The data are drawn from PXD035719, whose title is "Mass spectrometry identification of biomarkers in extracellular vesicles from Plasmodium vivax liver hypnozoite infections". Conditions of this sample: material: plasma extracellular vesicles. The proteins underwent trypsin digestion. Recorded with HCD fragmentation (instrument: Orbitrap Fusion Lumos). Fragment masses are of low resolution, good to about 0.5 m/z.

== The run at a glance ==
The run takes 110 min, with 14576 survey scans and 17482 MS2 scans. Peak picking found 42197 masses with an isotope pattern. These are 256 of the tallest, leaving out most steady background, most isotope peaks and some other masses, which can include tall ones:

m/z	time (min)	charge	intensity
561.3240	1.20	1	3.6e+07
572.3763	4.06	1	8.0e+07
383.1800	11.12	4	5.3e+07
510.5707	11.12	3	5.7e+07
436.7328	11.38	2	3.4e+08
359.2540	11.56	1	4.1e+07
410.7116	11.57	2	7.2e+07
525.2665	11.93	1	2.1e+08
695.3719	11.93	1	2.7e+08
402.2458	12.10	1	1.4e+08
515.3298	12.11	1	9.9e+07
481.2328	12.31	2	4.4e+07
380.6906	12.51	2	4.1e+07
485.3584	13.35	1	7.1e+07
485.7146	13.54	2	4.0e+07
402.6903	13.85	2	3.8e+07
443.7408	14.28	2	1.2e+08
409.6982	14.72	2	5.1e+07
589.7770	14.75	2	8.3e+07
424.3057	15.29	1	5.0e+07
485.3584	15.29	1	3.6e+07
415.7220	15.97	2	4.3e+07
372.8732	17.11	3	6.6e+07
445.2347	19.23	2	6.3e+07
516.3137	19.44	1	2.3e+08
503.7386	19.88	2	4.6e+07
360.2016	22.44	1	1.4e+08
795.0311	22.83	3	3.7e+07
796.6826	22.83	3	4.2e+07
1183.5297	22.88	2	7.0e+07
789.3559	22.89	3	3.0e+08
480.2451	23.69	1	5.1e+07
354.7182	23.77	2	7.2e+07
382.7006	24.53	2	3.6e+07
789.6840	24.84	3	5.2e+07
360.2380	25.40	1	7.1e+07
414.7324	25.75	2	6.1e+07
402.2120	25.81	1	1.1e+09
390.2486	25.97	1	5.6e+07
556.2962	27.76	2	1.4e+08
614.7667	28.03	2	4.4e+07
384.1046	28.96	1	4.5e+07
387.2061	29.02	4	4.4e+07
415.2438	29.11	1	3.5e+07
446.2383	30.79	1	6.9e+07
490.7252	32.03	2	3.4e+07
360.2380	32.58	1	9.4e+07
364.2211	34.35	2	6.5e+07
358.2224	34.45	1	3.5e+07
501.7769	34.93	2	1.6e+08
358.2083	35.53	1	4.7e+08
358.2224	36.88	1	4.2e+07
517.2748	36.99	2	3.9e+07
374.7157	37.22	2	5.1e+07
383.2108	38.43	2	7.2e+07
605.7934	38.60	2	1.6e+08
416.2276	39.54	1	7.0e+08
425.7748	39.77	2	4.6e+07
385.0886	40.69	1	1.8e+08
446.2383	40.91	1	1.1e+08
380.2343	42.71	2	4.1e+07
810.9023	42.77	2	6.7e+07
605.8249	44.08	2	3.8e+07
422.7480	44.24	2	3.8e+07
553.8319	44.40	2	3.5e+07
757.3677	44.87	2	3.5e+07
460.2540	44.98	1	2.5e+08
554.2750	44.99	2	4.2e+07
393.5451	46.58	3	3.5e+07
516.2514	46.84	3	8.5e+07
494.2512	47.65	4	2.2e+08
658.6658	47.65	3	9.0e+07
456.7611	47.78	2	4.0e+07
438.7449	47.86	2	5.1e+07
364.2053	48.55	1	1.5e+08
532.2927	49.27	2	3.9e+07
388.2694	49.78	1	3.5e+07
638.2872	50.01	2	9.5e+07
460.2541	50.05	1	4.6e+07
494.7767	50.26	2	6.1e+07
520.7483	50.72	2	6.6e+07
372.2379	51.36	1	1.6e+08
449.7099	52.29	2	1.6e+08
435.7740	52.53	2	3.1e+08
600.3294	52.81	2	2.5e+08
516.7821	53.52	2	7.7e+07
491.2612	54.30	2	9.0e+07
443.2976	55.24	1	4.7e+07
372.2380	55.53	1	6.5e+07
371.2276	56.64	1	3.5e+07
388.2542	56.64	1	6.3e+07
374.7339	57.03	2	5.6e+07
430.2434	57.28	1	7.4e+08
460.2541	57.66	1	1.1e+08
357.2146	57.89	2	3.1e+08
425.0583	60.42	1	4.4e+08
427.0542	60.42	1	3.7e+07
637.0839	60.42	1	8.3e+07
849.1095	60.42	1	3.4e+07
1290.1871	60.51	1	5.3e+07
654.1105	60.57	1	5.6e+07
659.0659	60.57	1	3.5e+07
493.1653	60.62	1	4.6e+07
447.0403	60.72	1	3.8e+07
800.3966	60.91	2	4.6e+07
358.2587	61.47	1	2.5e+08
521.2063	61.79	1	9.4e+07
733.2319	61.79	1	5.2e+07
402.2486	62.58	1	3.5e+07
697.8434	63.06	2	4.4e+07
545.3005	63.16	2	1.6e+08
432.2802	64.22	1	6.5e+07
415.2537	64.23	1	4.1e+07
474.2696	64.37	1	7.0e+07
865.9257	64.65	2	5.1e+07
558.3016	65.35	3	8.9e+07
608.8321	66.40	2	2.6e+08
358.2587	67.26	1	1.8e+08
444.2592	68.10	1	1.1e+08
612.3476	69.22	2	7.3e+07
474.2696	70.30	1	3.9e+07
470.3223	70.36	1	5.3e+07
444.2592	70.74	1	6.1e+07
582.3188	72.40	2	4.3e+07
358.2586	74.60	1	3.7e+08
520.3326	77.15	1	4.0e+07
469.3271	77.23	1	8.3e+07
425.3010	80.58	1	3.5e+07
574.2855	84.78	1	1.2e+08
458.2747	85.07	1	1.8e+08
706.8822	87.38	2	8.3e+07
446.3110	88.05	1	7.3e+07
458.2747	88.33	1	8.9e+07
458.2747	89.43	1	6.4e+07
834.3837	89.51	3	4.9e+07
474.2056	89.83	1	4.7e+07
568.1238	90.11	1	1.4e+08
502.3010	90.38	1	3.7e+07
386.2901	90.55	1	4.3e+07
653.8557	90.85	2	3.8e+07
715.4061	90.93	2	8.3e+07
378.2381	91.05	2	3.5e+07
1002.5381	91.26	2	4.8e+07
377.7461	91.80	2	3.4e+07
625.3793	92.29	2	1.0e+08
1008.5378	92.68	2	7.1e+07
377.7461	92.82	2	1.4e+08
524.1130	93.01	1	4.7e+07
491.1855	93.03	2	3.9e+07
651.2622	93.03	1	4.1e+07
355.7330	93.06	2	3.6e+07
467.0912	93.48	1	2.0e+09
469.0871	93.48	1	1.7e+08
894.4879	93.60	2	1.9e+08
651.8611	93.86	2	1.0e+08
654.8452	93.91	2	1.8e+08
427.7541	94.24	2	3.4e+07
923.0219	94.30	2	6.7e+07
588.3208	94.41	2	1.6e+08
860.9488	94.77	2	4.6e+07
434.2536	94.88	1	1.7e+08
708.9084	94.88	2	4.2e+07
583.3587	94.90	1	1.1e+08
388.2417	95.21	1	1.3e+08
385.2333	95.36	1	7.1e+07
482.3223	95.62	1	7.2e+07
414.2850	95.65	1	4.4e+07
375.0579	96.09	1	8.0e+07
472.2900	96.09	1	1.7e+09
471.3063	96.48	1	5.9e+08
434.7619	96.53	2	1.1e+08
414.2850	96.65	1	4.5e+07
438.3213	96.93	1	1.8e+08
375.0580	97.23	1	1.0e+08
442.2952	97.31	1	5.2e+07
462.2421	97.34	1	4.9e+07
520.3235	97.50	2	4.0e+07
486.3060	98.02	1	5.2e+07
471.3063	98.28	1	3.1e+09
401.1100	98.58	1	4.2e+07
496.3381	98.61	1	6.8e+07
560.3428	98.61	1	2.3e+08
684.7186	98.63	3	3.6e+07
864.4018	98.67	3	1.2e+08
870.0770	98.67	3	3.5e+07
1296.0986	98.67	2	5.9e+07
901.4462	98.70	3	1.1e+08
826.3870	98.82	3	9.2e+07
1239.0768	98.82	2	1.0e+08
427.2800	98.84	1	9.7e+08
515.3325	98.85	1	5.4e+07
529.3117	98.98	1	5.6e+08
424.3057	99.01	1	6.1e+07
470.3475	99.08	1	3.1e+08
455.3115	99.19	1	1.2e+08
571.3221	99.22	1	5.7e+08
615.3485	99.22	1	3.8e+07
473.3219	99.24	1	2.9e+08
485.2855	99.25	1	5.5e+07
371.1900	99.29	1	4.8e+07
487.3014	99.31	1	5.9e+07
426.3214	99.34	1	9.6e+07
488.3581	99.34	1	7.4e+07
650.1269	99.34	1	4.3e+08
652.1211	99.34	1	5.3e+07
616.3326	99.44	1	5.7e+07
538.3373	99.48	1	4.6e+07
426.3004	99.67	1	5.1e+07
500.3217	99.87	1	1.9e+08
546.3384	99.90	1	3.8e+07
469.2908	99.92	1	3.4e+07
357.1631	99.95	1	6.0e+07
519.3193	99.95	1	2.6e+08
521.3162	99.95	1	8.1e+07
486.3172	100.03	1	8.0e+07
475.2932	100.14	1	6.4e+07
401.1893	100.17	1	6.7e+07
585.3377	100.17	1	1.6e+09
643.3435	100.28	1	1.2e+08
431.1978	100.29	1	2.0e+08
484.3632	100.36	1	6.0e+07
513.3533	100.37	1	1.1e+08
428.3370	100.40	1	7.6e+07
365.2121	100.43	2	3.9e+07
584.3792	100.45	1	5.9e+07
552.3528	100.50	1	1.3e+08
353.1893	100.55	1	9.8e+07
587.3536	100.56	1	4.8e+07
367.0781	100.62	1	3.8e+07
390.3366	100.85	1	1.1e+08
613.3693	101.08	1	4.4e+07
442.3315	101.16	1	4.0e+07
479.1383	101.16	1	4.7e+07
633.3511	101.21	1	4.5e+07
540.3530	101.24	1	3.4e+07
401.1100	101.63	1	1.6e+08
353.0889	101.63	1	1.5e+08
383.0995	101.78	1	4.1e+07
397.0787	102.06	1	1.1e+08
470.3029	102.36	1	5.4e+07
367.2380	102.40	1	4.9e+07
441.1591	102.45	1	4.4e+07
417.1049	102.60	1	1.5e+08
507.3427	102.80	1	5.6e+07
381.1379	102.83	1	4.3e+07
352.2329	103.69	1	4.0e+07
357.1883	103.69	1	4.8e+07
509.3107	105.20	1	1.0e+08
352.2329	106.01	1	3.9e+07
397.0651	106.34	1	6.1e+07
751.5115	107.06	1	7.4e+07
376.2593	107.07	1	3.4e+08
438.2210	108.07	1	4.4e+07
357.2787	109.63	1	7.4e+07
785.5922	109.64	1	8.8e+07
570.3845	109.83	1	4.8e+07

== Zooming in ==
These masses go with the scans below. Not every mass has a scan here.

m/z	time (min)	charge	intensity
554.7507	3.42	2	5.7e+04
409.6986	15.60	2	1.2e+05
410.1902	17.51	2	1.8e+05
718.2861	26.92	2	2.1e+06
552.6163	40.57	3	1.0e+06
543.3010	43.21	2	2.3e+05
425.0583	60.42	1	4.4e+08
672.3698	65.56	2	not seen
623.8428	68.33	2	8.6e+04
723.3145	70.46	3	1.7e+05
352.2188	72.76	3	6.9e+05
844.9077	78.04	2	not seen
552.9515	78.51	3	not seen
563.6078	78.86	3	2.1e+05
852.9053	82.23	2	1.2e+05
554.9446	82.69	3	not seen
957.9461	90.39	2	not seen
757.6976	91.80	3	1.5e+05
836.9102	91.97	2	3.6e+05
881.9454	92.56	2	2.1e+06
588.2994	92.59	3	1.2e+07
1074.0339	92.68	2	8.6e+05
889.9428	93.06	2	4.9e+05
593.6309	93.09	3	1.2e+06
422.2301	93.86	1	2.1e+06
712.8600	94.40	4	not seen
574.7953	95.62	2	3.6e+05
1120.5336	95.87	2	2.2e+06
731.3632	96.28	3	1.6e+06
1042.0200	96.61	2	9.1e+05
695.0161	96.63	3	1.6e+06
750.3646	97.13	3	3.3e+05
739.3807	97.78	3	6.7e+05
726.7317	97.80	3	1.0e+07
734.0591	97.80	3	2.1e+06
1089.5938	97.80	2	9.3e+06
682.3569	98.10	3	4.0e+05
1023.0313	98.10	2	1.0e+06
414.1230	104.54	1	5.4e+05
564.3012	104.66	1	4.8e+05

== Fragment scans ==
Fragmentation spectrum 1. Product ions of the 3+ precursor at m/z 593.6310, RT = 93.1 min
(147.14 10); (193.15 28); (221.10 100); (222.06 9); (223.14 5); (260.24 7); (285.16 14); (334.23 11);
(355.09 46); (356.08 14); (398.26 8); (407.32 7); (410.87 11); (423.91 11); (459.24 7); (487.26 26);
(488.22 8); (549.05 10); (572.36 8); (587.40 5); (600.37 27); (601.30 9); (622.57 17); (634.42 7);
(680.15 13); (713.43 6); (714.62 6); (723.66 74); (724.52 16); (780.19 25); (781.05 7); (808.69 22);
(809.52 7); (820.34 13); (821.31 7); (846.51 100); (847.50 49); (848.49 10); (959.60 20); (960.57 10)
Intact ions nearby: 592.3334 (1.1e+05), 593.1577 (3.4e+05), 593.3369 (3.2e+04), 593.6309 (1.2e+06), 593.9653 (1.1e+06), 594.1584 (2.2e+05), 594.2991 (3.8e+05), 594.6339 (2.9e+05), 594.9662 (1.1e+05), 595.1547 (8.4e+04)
Peak identities:
147.14	y1 +K
260.24	y2 +L
407.32	y3 +F
634.42	y5 +NL
846.51	y7 +PD
423.91	y7++
959.60	y8 +I
549.05	y9++ +H
622.57	y10++ +F
680.15	y11++ +D
723.66	y12++ +S
780.19	y13++ +L
808.69	y14++ +G
221.10	b2 +M[+31.9898]G
334.23	b3 +L
820.34	b7
410.87	b7++
714.62	y12-H2O++
193.15	a2
821.31	b7 isotope
847.50	y7 isotope
960.57	y8 isotope
Best match: M[+31.9898]GLSDFHIPDNLFLK 90%

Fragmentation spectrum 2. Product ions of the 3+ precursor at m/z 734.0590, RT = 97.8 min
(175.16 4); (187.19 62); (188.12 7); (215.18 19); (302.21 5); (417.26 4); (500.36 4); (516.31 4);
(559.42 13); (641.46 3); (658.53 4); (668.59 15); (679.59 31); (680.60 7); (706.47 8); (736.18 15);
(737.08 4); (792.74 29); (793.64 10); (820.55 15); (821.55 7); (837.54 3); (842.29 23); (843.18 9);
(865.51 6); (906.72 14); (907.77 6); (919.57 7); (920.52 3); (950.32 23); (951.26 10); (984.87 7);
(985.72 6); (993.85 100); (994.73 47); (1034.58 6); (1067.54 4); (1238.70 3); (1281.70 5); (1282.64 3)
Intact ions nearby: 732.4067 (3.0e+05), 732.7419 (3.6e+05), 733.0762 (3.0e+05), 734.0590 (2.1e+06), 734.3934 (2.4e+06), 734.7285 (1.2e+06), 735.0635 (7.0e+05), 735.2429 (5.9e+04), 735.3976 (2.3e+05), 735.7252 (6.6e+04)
Peak identities: no ion series assigned
Best match: unassigned

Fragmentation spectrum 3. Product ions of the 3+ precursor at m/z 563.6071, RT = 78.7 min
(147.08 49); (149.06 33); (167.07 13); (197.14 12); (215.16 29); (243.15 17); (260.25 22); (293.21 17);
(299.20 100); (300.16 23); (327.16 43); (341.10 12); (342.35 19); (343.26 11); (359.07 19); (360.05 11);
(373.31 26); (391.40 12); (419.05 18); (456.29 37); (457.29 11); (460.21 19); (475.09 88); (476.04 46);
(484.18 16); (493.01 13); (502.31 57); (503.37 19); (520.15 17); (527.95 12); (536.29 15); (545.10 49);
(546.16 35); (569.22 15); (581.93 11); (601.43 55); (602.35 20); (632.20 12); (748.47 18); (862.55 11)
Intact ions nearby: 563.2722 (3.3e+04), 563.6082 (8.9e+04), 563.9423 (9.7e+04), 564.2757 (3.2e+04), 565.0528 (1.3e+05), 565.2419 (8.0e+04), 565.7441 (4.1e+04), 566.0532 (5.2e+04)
Peak identities:
147.08	y1 +K
260.25	y2 +I
373.31	y3 +L
502.31	y4 +E
601.43	y5 +V
748.47	y6 +M[+15.9949]
862.55	y7 +N
327.16	b2 +YY
456.29	b3 +E
569.22	b4 +I
545.10	b8++
243.15	y2-NH3
299.20	a2
457.29	b3 isotope
503.37	y4 isotope
602.35	y5 isotope
Best match: YYEIEENM[+15.9949]VELIK 99%

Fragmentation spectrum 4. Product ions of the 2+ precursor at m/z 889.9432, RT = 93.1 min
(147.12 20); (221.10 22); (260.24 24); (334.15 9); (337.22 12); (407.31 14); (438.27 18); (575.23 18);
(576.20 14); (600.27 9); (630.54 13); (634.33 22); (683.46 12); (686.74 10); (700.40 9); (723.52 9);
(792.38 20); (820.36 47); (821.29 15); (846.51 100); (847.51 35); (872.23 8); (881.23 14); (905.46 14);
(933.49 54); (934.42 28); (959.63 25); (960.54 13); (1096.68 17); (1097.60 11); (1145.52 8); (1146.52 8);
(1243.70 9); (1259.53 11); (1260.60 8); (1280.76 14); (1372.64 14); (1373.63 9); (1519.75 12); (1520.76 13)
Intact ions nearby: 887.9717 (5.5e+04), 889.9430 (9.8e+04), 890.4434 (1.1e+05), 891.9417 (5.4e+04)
Same neutral mass as scan 1, at another charge and at about the same time. The peaks in common include scan 1's b7, y1, y2, y3, y5, y7, y8 and y12++.
Peak identities:
147.12	y1 +K
260.24	y2 +L
407.31	y3 +F
634.33	y5 +NL
846.51	y7 +PD
959.63	y8 +I
1096.68	y9 +H
1243.70	y10 +F
723.52	y12++ +SD
221.10	b2 +M[+31.9898]G
334.15	b3 +L
683.46	b6 +SDF
820.36	b7 +H
933.49	b8 +I
1145.52	b10 +PD
1259.53	b11 +N
630.54	b11++
1372.64	b12 +L
1519.75	b13 +F
792.38	a7
905.46	a8
881.23	precursor-H2O++
821.29	b7 isotope
847.51	y7 isotope
934.42	b8 isotope
960.54	y8 isotope
1097.60	y9 isotope
1260.60	b11 isotope
1373.63	b12 isotope
1520.76	b13 isotope
Best match: M[+31.9898]GLSDFHIPDNLFLK 85%

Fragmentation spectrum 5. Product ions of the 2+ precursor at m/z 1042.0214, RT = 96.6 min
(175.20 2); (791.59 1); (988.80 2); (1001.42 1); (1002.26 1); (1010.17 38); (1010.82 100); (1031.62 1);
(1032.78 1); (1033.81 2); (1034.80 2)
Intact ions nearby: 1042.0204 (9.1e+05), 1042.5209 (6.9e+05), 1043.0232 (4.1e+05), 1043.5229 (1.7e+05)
Peak identities: no ion series assigned
Best match: not identified

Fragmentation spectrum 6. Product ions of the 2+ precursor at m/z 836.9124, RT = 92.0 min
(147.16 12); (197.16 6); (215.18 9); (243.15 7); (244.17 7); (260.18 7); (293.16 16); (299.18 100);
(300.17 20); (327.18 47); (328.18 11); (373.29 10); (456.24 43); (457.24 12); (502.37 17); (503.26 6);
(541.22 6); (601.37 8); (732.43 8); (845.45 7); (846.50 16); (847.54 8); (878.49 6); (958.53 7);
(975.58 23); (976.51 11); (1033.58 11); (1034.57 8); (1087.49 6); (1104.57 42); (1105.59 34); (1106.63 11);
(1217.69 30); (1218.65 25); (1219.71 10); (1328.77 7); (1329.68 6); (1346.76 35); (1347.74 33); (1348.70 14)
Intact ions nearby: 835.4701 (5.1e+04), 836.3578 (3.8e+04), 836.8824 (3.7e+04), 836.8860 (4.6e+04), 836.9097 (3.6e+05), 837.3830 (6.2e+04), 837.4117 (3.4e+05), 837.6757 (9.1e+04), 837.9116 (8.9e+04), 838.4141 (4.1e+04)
Compared with scan 3, this peptide measures about 15.99 Da lighter. Recurring here: scan 3's b2, b3, y1, y2, y3, y4 and y5. Moved by the same mass: that scan's y6 to 732.43, y7 to 846.50.
Peak identities:
147.16	y1 +K
260.18	y2 +I
373.29	y3 +L
502.37	y4 +E
601.37	y5 +V
732.43	y6 +M
846.50	y7 +N
975.58	y8 +E
1104.57	y9 +E
1217.69	y10 +I
1346.76	y11 +E
327.18	b2 +YY
456.24	b3 +E
243.15	y2-NH3
958.53	y8-NH3
1087.49	y9-NH3
1328.77	y11-H2O
299.18	a2
541.22	a4
457.24	b3 isotope
503.26	y4 isotope
847.54	y7 isotope
976.51	y8 isotope
1105.59	y9 isotope
1218.65	y10 isotope
1347.74	y11 isotope
Best match: YYEIEENMVELIK 99%

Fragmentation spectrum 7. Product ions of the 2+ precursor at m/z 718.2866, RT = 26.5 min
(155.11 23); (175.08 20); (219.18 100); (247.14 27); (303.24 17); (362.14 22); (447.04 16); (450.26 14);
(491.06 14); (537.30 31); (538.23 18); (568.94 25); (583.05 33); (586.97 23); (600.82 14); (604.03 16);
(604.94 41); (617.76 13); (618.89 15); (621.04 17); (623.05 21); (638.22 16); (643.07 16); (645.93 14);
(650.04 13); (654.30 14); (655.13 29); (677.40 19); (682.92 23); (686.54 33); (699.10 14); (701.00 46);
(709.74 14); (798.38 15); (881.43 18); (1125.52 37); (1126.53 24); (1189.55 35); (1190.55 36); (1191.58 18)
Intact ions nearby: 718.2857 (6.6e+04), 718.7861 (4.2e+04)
Peak identities:
175.08	y1 +R
303.24	y2 +Q
450.26	y3 +F
537.30	y4 +S
1189.55	y9
247.14	b2 +M[+15.9949]V
362.14	b3 +D
491.06	b4 +E
654.30	b5 +M[+31.9898]
219.18	a2
Best match: M[+15.9949]VDEM[+31.9898]NMSFQR 65%; alternatively M[+15.9949]VDEMNM[+31.9898]SFQR 25%
The fragments leave the site open.

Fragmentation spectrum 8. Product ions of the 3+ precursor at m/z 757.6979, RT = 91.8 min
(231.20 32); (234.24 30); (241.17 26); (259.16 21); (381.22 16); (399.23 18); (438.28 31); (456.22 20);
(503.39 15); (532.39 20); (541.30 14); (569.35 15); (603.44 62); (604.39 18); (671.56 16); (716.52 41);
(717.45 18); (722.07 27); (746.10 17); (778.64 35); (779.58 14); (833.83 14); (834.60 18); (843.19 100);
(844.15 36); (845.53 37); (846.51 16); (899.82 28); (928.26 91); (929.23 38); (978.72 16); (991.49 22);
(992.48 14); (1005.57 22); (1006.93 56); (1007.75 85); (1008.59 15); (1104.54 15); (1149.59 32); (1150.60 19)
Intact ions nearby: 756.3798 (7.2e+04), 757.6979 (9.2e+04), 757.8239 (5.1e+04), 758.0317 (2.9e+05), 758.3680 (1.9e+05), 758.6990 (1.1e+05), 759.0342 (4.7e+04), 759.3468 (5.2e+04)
Peak identities: no ion series assigned
Best match: none found

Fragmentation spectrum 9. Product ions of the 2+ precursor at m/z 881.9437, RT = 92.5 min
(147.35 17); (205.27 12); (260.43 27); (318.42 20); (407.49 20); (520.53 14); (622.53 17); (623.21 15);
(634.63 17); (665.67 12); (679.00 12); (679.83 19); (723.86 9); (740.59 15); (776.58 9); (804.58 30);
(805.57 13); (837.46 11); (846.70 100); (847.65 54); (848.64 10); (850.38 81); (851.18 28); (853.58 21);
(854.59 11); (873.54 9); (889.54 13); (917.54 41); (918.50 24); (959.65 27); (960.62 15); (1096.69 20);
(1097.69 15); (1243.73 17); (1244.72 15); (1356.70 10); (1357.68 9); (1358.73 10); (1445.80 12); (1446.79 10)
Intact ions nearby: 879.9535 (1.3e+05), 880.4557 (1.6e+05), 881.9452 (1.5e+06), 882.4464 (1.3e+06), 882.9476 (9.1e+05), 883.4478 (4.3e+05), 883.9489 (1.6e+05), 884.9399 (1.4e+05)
Relative to scan 1, the neutral mass is about 16.00 Da lighter. Shared peaks include that scan's y1, y2, y3, y5, y7, y8 and y12++. Shifted by that mass: that scan's b2 to 205.27, b3 to 318.42, b7 to 804.58.
Peak identities:
147.35	y1 +K
260.43	y2 +L
407.49	y3 +F
520.53	y4 +L
634.63	y5 +N
846.70	y7 +PD
959.65	y8 +I
1096.69	y9 +H
1445.80	y12 +SDF
723.86	y12++
205.27	b2 +M[+15.9949]G
318.42	b3 +L
804.58	b7
917.54	b8 +I
1243.73	b11 +PDN
1356.70	b12 +L
679.00	b12++
776.58	a7
622.53	y10++ or b11++
805.57	b7 isotope
847.65	y7 isotope
918.50	b8 isotope
960.62	y8 isotope
1097.69	y9 isotope
1244.72	b11 isotope
1357.68	b12 isotope
1446.79	y12 isotope
Best match: M[+15.9949]GLSDFHIPDNLFLK 99%

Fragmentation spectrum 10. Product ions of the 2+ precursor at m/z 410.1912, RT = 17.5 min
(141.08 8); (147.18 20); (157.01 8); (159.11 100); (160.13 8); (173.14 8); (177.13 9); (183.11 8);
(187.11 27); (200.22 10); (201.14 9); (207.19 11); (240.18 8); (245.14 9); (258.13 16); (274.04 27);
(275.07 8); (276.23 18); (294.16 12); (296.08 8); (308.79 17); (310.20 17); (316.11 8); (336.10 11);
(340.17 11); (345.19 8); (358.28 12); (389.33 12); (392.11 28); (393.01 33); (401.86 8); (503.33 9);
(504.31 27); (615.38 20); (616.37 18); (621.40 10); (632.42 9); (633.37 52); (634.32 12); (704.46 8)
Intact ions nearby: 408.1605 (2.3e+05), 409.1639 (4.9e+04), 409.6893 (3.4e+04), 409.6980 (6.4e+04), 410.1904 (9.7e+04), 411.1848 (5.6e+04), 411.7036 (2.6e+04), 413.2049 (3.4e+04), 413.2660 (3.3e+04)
Peak identities:
147.18	y1 +K
276.23	y2 +Q[+0.9840]
389.33	y3 +L
504.31	y4 +D
633.37	y5 +E
704.46	y6 +A
187.11	b2 +DA
316.11	b3 +E
258.13	y2-H2O
615.38	y5-H2O
159.11	a2
634.32	y5 isotope
Best match: DAEDLQ[+0.9840]K 98%

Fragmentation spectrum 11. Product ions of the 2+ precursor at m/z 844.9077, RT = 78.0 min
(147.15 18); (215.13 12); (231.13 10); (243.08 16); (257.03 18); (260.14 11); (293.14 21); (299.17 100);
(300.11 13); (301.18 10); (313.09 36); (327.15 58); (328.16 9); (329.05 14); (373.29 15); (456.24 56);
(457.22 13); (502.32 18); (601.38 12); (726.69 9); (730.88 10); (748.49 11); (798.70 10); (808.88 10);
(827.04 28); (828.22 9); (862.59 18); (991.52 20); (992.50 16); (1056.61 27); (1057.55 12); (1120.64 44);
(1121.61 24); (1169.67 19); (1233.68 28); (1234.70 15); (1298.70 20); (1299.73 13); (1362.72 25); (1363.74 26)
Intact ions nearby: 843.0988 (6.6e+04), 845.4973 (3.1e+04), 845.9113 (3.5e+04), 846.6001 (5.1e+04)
The same neutral mass as scan 3, in a different charge state. The peaks in common include scan 3's b3, y1, y2, y3, y4, y5, y6 and y7.
Peak identities:
147.15	y1 +K
260.14	y2 +I
373.29	y3 +L
502.32	y4 +E
601.38	y5 +V
748.49	y6 +M[+15.9949]
862.59	y7 +N
991.52	y8 +E
1120.64	y9 +E
1233.68	y10 +I
1362.72	y11 +E
327.15	b2 +YY
456.24	b3 +E
299.17	a2
457.22	b3 isotope
992.50	y8 isotope
1121.61	y9 isotope
1234.70	y10 isotope
1363.74	y11 isotope
Best match: YYEIEENM[+15.9949]VELIK 99%

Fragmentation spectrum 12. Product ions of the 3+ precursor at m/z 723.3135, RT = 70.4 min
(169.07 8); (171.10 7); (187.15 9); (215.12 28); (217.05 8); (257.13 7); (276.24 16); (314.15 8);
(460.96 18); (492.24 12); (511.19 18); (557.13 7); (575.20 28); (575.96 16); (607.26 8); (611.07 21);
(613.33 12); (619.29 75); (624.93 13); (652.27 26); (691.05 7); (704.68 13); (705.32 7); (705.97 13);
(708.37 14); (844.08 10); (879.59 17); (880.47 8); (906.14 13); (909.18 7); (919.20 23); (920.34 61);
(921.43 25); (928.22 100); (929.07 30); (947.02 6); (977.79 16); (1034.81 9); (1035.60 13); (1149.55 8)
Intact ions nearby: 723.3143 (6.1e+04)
Peak identities:
276.24	y2 +TR
492.24	y4 +SE
607.26	y5 +D
708.37	y6 +T
920.34	y8 +PD
460.96	y8++
844.08	y15++
879.59	y16++ +A
928.22	y17++ +P
977.79	y18++ +V
1034.81	y19++ +D
215.12	b2 +VD
314.15	b3 +V
906.14	b9
511.19	b10++ +D
1149.55	b11 +Q
575.20	b11++
624.93	b12++ +V
947.02	b18++
187.15	a2
921.43	y8 isotope
Best match: VDVPAADLSDQVPDTDSETR with a calcium ion in place of two protons (+37.947 Da) (unlocalised) 90%

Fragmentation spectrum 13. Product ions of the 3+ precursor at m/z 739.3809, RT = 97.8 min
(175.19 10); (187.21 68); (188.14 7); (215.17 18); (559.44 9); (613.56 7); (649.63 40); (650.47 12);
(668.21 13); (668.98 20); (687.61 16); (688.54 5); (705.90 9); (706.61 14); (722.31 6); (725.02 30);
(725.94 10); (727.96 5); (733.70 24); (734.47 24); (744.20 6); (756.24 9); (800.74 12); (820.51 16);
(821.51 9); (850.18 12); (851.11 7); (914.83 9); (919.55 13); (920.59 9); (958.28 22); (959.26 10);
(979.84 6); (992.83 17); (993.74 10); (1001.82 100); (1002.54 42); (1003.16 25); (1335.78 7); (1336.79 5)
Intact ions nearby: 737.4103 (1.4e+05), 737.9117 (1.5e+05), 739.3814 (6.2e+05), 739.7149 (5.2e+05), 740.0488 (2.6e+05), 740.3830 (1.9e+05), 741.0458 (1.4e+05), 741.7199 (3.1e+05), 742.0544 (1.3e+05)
Peak identities: no ion series assigned
Best match: unknown

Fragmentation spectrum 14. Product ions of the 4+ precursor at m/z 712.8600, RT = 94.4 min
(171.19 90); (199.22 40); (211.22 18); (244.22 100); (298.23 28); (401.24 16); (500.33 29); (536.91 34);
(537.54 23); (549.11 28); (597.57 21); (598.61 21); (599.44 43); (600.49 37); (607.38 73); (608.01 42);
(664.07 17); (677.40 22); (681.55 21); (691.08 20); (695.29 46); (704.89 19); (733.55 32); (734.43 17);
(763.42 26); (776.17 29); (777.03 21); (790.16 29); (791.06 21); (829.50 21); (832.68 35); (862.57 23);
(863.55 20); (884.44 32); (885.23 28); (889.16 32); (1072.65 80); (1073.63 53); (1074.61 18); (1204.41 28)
Peak identities: no ion series assigned
Best match: no peptide assigned

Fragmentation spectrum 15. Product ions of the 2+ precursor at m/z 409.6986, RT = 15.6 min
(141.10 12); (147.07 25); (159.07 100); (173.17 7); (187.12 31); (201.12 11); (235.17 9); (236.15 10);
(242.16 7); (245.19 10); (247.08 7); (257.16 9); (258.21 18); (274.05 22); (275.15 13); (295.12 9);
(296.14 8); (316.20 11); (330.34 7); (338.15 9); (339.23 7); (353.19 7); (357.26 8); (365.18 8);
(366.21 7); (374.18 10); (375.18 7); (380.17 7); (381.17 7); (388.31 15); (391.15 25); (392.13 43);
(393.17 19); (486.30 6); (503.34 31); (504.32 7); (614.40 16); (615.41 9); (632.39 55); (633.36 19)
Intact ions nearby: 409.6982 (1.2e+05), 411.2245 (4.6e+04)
Relative to scan 10, the neutral mass is about 0.99 Da lighter. Recurring here: scan 10's b2, b3 and y1.
Peak identities:
147.07	y1 +K
388.31	y3 +LQ
503.34	y4 +D
632.39	y5 +E
187.12	b2 +DA
316.20	b3 +E
257.16	y2-H2O
258.21	y2-NH3
486.30	y4-NH3
614.40	y5-H2O
159.07	a2
504.32	y4 isotope
633.36	y5 isotope
Best match: DAEDLQK 98%

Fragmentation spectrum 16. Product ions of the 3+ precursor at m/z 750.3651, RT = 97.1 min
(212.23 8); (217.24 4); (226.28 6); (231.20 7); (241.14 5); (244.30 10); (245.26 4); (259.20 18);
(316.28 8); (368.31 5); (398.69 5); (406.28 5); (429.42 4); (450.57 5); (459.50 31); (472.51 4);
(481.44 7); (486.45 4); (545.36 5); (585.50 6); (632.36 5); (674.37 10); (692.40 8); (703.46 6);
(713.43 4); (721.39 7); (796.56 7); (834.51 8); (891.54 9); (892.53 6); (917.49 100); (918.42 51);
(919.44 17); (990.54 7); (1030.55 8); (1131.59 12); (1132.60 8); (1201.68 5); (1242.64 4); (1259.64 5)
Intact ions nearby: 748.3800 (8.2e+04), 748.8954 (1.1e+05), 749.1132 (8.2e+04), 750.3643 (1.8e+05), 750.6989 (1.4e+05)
Peak identities:
244.30	y2 +PK
692.40	y6
917.49	y8 +PQ
459.50	y8++
1030.55	y9 +L
1131.59	y10 +T
1259.64	y11 +Q
259.20	b2 +EE
406.28	b3 +F
721.39	b6 +PFA
834.51	b7 +L
891.54	b8 +G
990.54	b9 +V
226.28	y2-H2O
674.37	y6-H2O
1242.64	y11-NH3
241.14	b2-H2O
632.36	b5-H2O
703.46	b6-H2O
1201.68	b11-H2O
231.20	a2
892.53	b8 isotope
918.42	y8 isotope
1132.60	y10 isotope
Best match: EEFPFALGVQTLPQTCDEPK 99%

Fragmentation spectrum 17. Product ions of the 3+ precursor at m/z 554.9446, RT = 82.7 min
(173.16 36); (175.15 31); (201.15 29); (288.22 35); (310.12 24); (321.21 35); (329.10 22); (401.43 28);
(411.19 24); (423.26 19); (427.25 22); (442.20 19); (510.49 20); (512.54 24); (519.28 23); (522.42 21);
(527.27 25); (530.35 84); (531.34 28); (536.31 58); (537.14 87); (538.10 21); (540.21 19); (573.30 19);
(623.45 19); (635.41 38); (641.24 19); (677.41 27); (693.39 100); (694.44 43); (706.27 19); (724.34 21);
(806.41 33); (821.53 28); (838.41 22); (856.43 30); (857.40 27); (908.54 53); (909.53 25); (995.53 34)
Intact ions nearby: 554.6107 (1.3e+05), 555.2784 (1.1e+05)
Peak identities: no ion series assigned
Best match: no peptide assigned

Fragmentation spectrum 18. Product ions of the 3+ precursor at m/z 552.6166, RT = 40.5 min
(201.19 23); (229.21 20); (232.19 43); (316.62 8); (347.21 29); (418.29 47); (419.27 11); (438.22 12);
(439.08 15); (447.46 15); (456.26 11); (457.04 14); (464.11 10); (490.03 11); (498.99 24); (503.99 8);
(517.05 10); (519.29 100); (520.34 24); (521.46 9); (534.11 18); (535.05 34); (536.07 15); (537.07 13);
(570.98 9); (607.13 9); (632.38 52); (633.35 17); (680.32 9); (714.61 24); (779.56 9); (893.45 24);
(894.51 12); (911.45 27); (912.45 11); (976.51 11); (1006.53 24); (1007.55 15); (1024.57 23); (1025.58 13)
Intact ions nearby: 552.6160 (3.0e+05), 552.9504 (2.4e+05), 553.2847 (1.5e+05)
Peak identities:
232.19	y2 +GR
347.21	y3 +N[+0.9840]
418.29	y4 +A
519.29	y5 +T
632.38	y6 +L
976.51	y10
607.13	y12++ +HV
714.61	y14++ +SQ
229.21	b2 +VE
680.32	b6
911.45	b9 +GSS
456.26	b9++
1024.57	b10 +I
893.45	b9-H2O
1006.53	b10-H2O
503.99	b10-H2O++
201.19	a2
419.27	y4 isotope
520.34	y5 isotope
633.35	y6 isotope
894.51	b9-H2O isotope
912.45	b9 isotope
1007.55	b10-H2O isotope
1025.58	b10 isotope
Best match: VESQHVGSSILTAN[+0.9840]GR 99%

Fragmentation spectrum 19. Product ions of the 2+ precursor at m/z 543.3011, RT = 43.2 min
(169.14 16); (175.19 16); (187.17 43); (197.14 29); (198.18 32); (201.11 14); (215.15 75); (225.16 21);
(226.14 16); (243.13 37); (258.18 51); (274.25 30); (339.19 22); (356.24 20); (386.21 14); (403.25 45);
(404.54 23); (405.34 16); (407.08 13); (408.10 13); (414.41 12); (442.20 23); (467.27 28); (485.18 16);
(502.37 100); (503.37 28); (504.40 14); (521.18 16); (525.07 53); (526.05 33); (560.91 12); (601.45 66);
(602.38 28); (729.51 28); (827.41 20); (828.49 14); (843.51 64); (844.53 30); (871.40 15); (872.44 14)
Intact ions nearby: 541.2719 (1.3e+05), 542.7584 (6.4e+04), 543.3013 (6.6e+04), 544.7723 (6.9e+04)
Peak identities:
175.19	y1 +R
274.25	y2 +V
403.25	y3 +E
502.37	y4 +V
601.45	y5 +V
729.51	y6 +Q
843.51	y7 +N
243.13	b2 +EI
386.21	y3-NH3
225.16	b2-H2O
339.19	b3-H2O
467.27	b4-H2O
215.15	a2
503.37	y4 isotope
602.38	y5 isotope
844.53	y7 isotope
Best match: EINQVVEVR 99%

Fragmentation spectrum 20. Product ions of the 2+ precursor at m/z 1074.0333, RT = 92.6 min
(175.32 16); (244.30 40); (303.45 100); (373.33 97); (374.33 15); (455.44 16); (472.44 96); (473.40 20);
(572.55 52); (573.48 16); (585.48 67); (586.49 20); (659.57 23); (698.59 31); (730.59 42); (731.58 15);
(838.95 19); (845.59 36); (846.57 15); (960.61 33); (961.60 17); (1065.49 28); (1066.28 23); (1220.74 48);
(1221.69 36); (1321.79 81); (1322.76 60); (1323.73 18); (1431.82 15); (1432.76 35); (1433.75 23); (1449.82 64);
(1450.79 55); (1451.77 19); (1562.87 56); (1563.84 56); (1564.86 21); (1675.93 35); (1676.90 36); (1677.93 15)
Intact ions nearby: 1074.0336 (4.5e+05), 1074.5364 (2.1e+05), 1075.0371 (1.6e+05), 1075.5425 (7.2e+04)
Peak identities:
175.32	y1 +R
303.45	y2 +K
572.55	y5 +PGD
659.57	y6 +S
730.59	y7 +A
845.59	y8 +D
960.61	y9 +D
1220.74	y11 +FL
1321.79	y12 +T
1449.82	y13 +Q
1562.87	y14 +L
1675.93	y15 +L
244.30	b2 +DQ
373.33	b3 +E
472.44	b4 +V
585.48	b5 +L
698.59	b6 +L
1431.82	y13-H2O
455.44	b4-NH3
1065.49	precursor-H2O++
374.33	b3 isotope
473.40	b4 isotope
573.48	y5 isotope
586.49	b5 isotope
731.58	y7 isotope
846.57	y8 isotope
961.60	y9 isotope
1221.69	y11 isotope
1322.76	y12 isotope
1450.79	y13 isotope
1563.84	y14 isotope
1676.90	y15 isotope
Best match: DQEVLLQTFLDDASPGDKR 99%

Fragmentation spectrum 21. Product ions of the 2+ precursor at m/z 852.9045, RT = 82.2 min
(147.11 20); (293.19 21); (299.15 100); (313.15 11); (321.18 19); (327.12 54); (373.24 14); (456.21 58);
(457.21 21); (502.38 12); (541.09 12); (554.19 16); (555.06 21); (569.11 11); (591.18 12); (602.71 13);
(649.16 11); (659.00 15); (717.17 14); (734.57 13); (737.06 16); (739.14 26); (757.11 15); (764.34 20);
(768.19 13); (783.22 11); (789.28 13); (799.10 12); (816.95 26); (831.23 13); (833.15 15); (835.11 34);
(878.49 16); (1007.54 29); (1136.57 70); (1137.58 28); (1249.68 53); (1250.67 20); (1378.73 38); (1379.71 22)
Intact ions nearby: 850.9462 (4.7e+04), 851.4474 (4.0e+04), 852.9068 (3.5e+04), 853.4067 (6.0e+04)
Against scan 6, the neutral mass is about 31.98 Da heavier. Recurring here: scan 6's b2, b3, y1, y3 and y4. Moved by the same mass: that scan's y6 to 764.34, y7 to 878.49, y8 to 1007.54, y9 to 1136.57, y10 to 1249.68.
Peak identities:
147.11	y1 +K
373.24	y3 +LI
502.38	y4 +E
764.34	y6 +M[+31.9898]V
878.49	y7 +N
1007.54	y8 +E
1136.57	y9 +E
1249.68	y10 +I
1378.73	y11 +E
327.12	b2 +YY
456.21	b3 +E
299.15	a2
569.11	y9++ or b4
457.21	b3 isotope
1137.58	y9 isotope
1250.67	y10 isotope
1379.71	y11 isotope
Best match: YYEIEENM[+31.9898]VELIK 85%

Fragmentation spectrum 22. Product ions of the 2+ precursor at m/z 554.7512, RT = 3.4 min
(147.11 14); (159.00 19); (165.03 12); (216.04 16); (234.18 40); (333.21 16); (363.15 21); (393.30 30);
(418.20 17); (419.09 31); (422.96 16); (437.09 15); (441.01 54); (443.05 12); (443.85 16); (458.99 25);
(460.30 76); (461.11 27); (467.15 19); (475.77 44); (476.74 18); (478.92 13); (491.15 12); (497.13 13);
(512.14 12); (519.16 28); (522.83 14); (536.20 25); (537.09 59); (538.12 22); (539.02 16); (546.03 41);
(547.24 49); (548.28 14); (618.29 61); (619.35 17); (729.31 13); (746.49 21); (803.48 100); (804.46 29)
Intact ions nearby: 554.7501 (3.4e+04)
Peak identities:
147.11	y1 +K
234.18	y2 +S
460.30	y4 +PE
547.24	y5 +S
618.29	y6 +A
746.49	y7 +Q
803.48	y8 +G
475.77	y9++ +M[+15.9949]
519.16	y10++ +S
159.00	b2 +AS
491.15	b5 +M[+15.9949]GQ
363.15	b4 or y3
729.31	b8-NH3 or y7-NH3
546.03	precursor-H2O++
461.11	y4 isotope
548.28	y5 isotope
619.35	y6 isotope
804.46	y8 isotope
Best match: ASM[+15.9949]GQASPESK 99%

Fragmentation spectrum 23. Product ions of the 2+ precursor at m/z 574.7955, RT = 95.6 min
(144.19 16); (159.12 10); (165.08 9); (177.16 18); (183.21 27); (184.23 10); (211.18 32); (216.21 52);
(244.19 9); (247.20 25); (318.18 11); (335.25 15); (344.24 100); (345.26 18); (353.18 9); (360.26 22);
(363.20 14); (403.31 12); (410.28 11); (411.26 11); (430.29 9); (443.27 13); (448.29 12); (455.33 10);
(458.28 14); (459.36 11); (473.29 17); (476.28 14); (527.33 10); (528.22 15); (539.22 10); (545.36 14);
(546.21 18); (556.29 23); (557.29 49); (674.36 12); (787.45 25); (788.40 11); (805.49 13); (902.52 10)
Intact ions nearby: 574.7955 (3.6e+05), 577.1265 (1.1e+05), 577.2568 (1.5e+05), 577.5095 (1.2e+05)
Peak identities:
247.20	y2 +LD
344.24	y3 +P
473.29	y4 +E
159.12	b2 +GT
216.21	b3 +G
363.20	b4 +F
476.28	b5 +L
805.49	b8 +SIE
902.52	b9 +P
458.28	b5-H2O
545.36	b6-H2O
787.45	b8-H2O
335.25	a4
448.29	a5
788.40	b8-H2O isotope
Best match: GTGFLSIEPLD 99%

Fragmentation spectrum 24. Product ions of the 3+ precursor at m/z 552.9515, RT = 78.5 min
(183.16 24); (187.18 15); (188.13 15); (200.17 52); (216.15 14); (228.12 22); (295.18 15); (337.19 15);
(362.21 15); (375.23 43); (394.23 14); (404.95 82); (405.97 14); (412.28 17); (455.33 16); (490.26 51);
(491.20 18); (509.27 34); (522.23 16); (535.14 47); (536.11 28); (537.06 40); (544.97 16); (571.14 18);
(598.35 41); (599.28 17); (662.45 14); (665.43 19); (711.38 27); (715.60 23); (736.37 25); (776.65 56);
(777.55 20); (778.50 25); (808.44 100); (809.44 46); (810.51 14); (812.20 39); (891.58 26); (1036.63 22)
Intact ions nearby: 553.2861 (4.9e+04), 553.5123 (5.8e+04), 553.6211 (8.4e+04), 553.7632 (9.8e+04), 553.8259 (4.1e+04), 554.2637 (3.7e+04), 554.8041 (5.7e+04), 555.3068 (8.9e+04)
Peak identities:
412.28	y3 +HQK
598.35	y5 +AD
711.38	y6 +I
808.44	y7 +P
404.95	y7++
1036.63	y9 +DI
715.60	y12++ +M[+15.9949]FV
228.12	b2 +NL
375.23	b3 +M[+15.9949]
522.23	b4 +F
736.37	b6 +VD
394.23	y3-H2O
200.17	a2
599.28	y5 isotope
809.44	y7 isotope
Best match: NLM[+15.9949]FVDIPIADHQK 99%

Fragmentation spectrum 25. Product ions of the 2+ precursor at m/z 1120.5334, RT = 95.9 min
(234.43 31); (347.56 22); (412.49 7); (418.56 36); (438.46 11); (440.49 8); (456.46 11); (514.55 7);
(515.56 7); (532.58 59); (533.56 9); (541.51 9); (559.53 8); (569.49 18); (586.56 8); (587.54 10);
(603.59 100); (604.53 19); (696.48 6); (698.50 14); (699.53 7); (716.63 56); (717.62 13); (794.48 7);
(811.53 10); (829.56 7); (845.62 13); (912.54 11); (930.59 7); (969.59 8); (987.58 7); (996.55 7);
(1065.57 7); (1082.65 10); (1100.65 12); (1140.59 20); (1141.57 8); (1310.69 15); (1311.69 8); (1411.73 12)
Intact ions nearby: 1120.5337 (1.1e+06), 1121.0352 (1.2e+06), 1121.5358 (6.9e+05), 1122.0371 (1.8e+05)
Peak identities:
234.43	y2 +SK
347.56	y3 +L
418.56	y4 +A
532.58	y5 +N
603.59	y6 +A
845.62	y8 +EI
996.55	y9 +C[+47.9847]
1140.59	y11 +GS
1310.69	y13 +GI
1411.73	y14 +T
587.54	b6
829.56	b8 +EL
930.59	b9 +T
987.58	b10 +G
1100.65	b11 +I
514.55	y5-H2O
586.56	y6-NH3
1065.57	y10-H2O
456.46	b5-H2O
569.49	b6-H2O
698.50	b7-H2O
811.53	b8-H2O
969.59	b10-H2O
1082.65	b11-H2O
559.53	a6
716.63	y7 or b7
912.54	b9-H2O or y18++
533.56	y5 isotope
604.53	y6 isotope
1141.57	y11 isotope
1311.69	y13 isotope
Best match: EEGTGIELTGIGSC[+47.9847]EIANALSK 85%

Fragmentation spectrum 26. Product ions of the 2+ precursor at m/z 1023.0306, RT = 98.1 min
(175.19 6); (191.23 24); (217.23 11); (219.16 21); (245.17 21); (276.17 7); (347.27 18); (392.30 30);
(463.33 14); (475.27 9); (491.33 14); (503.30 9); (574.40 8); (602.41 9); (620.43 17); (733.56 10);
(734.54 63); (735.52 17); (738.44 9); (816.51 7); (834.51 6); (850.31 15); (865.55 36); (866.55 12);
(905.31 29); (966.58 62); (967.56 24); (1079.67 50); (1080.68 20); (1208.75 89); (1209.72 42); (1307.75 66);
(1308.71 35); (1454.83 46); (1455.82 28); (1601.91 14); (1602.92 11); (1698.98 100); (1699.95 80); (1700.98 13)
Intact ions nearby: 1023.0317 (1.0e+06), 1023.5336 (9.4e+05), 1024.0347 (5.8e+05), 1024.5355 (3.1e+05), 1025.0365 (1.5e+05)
Peak identities:
175.19	y1 +R
734.54	y6
865.55	y7 +M
966.58	y8 +T
1079.67	y9 +L
1208.75	y10 +E
1307.75	y11 +V
1454.83	y12 +F
1601.91	y13 +F
1698.98	y14 +P
850.31	y14++
219.16	b2 +AF
347.27	b3 +Q
738.44	b6 +PFF
620.43	y5-NH3
905.31	y15-H2O++
574.40	b5-NH3
191.23	a2
735.52	y6 isotope
866.55	y7 isotope
967.56	y8 isotope
1080.68	y9 isotope
1209.72	y10 isotope
1308.71	y11 isotope
1455.82	y12 isotope
1602.92	y13 isotope
1699.95	y14 isotope
Best match: AFQPFFVELTMPYSVIR 99%

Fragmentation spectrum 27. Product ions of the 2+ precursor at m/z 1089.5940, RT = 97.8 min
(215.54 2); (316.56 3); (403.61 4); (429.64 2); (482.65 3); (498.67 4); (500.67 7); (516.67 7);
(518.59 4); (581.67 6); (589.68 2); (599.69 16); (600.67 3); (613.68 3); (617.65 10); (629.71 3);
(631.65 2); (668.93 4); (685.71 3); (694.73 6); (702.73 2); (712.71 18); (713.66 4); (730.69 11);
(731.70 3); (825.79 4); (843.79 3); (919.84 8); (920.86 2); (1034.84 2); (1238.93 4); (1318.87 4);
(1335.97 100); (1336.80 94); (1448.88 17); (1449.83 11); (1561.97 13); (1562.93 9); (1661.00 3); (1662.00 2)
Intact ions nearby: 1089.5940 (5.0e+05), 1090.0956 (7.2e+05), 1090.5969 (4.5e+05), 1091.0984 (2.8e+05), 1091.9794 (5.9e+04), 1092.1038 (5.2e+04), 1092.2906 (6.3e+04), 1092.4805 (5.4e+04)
Peak identities:
919.84	y8
1034.84	y9 +D
1238.93	y11 +GF
1335.97	y12 +P
1448.88	y13 +I
1561.97	y14 +L
215.54	b2 +TL
518.59	b5 +SSE
617.65	b6 +V
730.69	b7 +L
843.79	b8 +I
1318.87	y12-NH3
599.69	b6-H2O
712.71	b7-H2O
825.79	b8-H2O
589.68	a6
702.73	a7
600.67	b6-H2O isotope
731.70	b7 isotope
920.86	y8 isotope
1336.80	y12 isotope
1449.83	y13 isotope
1562.93	y14 isotope
Best match: TLSSEVLIPGFDVNFGTILR 90%

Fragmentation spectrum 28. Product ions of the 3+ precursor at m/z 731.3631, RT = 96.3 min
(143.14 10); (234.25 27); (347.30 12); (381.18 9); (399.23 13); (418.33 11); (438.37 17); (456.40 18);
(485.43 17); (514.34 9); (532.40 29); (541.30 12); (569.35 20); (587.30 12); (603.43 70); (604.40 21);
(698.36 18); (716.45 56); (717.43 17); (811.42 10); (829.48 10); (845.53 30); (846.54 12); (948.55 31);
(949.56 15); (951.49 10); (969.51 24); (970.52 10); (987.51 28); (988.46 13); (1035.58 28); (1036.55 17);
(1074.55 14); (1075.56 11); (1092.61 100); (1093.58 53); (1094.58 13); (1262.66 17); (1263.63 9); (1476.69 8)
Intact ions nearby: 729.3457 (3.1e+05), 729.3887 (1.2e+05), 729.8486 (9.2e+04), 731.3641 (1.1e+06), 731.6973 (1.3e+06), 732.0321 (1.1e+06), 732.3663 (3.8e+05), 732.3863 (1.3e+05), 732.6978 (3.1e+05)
Compared with scan 25, the neutral mass is about 47.98 Da lighter. Recurring here: scan 25's b8, b10, y2, y3, y4, y5, y6 and y8. Shifted by that mass: that scan's y9 to 948.55, y11 to 1092.61, y13 to 1262.66.
Peak identities:
234.25	y2 +SK
347.30	y3 +L
418.33	y4 +A
532.40	y5 +N
603.43	y6 +A
716.45	y7 +I
845.53	y8 +E
948.55	y9 +C
1035.58	y10 +S
1092.61	y11 +G
1262.66	y13 +GI
587.30	b6
829.48	b8 +EL
987.51	b10 +TG
1476.69	b15
514.34	y5-H2O
1074.55	y11-H2O
399.23	b4-H2O
569.35	b6-H2O
698.36	b7-H2O
811.42	b8-H2O
969.51	b10-H2O
604.40	y6 isotope
717.43	y7 isotope
846.54	y8 isotope
949.56	y9 isotope
970.52	b10-H2O isotope
988.46	b10 isotope
1036.55	y10 isotope
1075.56	y11-H2O isotope
1093.58	y11 isotope
1263.63	y13 isotope
Best match: EEGTGIELTGIGSCEIANALSK 99%

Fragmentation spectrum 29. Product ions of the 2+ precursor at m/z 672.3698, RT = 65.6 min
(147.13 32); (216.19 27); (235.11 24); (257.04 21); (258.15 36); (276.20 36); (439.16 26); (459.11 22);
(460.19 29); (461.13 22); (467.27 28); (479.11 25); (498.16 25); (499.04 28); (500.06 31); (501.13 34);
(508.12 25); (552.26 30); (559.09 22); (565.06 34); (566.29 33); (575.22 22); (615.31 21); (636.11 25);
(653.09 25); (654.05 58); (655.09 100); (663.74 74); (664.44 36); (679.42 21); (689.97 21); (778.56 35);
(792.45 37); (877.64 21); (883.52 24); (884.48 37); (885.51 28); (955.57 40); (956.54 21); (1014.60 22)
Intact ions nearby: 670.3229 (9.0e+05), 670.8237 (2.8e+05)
Peak identities:
147.13	y1 +K
276.20	y2 +E
552.26	y4 +YI
778.56	y6 +LI
877.64	y7 +V
1014.60	y8 +H
508.12	y8++
565.06	y9++ +N
615.31	y10++ +T
216.19	b2 +NT
467.27	b4 +NH
679.42	b6 +VL
792.45	b7 +I
955.57	b8 +Y
258.15	y2-H2O
499.04	y8-H2O++
439.16	a4 or y7++
663.74	precursor-H2O++
956.54	b8 isotope
Best match: NTNHVLIYIEK 99%

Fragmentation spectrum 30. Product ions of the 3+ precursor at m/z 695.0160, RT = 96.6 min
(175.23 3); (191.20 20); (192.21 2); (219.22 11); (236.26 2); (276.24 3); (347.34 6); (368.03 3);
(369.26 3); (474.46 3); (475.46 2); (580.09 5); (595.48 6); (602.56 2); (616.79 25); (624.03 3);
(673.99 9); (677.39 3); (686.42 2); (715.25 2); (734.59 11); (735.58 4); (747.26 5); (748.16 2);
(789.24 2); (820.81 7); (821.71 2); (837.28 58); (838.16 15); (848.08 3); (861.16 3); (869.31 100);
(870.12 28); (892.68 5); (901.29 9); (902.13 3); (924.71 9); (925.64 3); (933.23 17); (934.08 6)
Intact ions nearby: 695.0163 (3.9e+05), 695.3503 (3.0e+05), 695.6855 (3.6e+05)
Relative to scan 26, this peptide measures about 37.98 Da heavier. The peaks in common include that scan's b2, b3, y1 and y6. Moved by the same mass, divided by the ion's charge: scan 26's y14++ to 869.31.
Peak identities:
175.23	y1 +R
474.46	y4 +SVI
734.59	y6 +PY
368.03	y6++
624.03	y10++
747.26	y12++ +FV
820.81	y13++ +F
869.31	y14++ +P
933.23	y15++ +Q
219.22	b2 +AF
347.34	b3 +Q
837.28	b7
191.20	a2
735.58	y6 isotope
838.16	b7 isotope
Best match: AFQPFFVELTM[+15.9949]PYSVIR and a sodium ion in place of a proton (+21.982 Da), position not fixed by the fragments 90%

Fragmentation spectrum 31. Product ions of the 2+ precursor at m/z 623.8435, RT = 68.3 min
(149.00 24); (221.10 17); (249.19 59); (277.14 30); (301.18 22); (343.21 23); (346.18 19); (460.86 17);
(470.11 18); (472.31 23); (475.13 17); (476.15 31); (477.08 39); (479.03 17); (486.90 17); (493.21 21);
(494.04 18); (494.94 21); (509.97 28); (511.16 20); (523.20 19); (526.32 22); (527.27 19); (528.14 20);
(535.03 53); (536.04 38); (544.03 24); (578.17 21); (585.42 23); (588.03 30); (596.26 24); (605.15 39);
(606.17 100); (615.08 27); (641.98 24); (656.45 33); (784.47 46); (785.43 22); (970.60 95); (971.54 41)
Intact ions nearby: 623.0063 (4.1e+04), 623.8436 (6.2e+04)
Peak identities:
343.21	y3 +APR
472.31	y4 +E
585.42	y5 +L
656.45	y6 +A
784.47	y7 +Q
970.60	y9 +SV
277.14	b2 +YL
346.18	b3-H2O
249.19	a2
615.08	precursor-H2O++
785.43	y7 isotope
971.54	y9 isotope
Best match: YLSVQALEAPR 99%

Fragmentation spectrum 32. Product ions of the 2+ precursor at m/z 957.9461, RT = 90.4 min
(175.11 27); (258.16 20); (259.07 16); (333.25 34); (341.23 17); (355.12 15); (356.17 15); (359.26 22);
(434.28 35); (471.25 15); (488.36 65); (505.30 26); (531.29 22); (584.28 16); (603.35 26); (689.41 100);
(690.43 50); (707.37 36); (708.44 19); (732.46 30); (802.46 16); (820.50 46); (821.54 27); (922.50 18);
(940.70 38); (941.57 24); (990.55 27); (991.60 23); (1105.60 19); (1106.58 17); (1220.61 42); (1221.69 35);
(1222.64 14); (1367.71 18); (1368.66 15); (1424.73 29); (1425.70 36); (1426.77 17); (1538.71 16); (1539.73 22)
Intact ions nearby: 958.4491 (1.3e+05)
Peak identities:
333.25	y2 +WK
434.28	y3 +T
505.30	y4 +A
707.37	y5 +W[+15.9949]
820.50	y6 +I
990.55	y8 +GI
1105.60	y9 +D
1220.61	y10 +D
1367.71	y11 +F
1424.73	y12 +G
1538.71	y13 +N
175.11	b2 +SS
689.41	y5-H2O
802.46	y6-H2O
258.16	b3-H2O
359.26	b4-H2O
531.29	b6-NH3
690.43	y5-H2O isotope
708.44	y5 isotope
821.54	y6 isotope
1221.69	y10 isotope
1368.66	y11 isotope
Best match: SSTTNGFDDGIIW[+15.9949]ATWK 90%

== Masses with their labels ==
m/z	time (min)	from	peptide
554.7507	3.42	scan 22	ASM[+15.9949]GQASPESK
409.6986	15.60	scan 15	DAEDLQK
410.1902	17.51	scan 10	DAEDLQ[+0.9840]K
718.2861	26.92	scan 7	M[+15.9949]VDEM[+31.9898]NMSFQR (site uncertain)
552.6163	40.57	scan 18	VESQHVGSSILTAN[+0.9840]GR
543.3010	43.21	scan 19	EINQVVEVR
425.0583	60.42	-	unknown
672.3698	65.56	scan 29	NTNHVLIYIEK
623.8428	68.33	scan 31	YLSVQALEAPR
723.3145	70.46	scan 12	VDVPAADLSDQVPDTDSETR plus a calcium ion in place of two protons (+37.947 Da), site not determined
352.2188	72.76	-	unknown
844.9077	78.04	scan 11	YYEIEENM[+15.9949]VELIK
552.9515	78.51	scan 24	NLM[+15.9949]FVDIPIADHQK
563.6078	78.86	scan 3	YYEIEENM[+15.9949]VELIK
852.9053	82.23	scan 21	YYEIEENM[+31.9898]VELIK
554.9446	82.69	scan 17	unknown
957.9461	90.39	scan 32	SSTTNGFDDGIIW[+15.9949]ATWK
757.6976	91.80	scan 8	unknown
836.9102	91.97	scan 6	YYEIEENMVELIK
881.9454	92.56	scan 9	M[+15.9949]GLSDFHIPDNLFLK
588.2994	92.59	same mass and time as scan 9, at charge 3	M[+15.9949]GLSDFHIPDNLFLK
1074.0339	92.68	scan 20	DQEVLLQTFLDDASPGDKR
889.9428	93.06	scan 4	M[+31.9898]GLSDFHIPDNLFLK
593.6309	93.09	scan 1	M[+31.9898]GLSDFHIPDNLFLK
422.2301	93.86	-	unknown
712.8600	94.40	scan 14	unknown
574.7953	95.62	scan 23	GTGFLSIEPLD
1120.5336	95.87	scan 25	EEGTGIELTGIGSC[+47.9847]EIANALSK
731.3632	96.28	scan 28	EEGTGIELTGIGSCEIANALSK
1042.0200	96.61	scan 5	unknown
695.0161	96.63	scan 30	AFQPFFVELTM[+15.9949]PYSVIR + a sodium ion in place of a proton (+21.982 Da) (site open)
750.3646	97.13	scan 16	EEFPFALGVQTLPQTCDEPK
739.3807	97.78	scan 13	unknown
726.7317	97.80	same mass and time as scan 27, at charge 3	TLSSEVLIPGFDVNFGTILR
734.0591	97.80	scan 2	unknown
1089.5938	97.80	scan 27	TLSSEVLIPGFDVNFGTILR
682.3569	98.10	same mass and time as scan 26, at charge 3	AFQPFFVELTMPYSVIR
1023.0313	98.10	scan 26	AFQPFFVELTMPYSVIR
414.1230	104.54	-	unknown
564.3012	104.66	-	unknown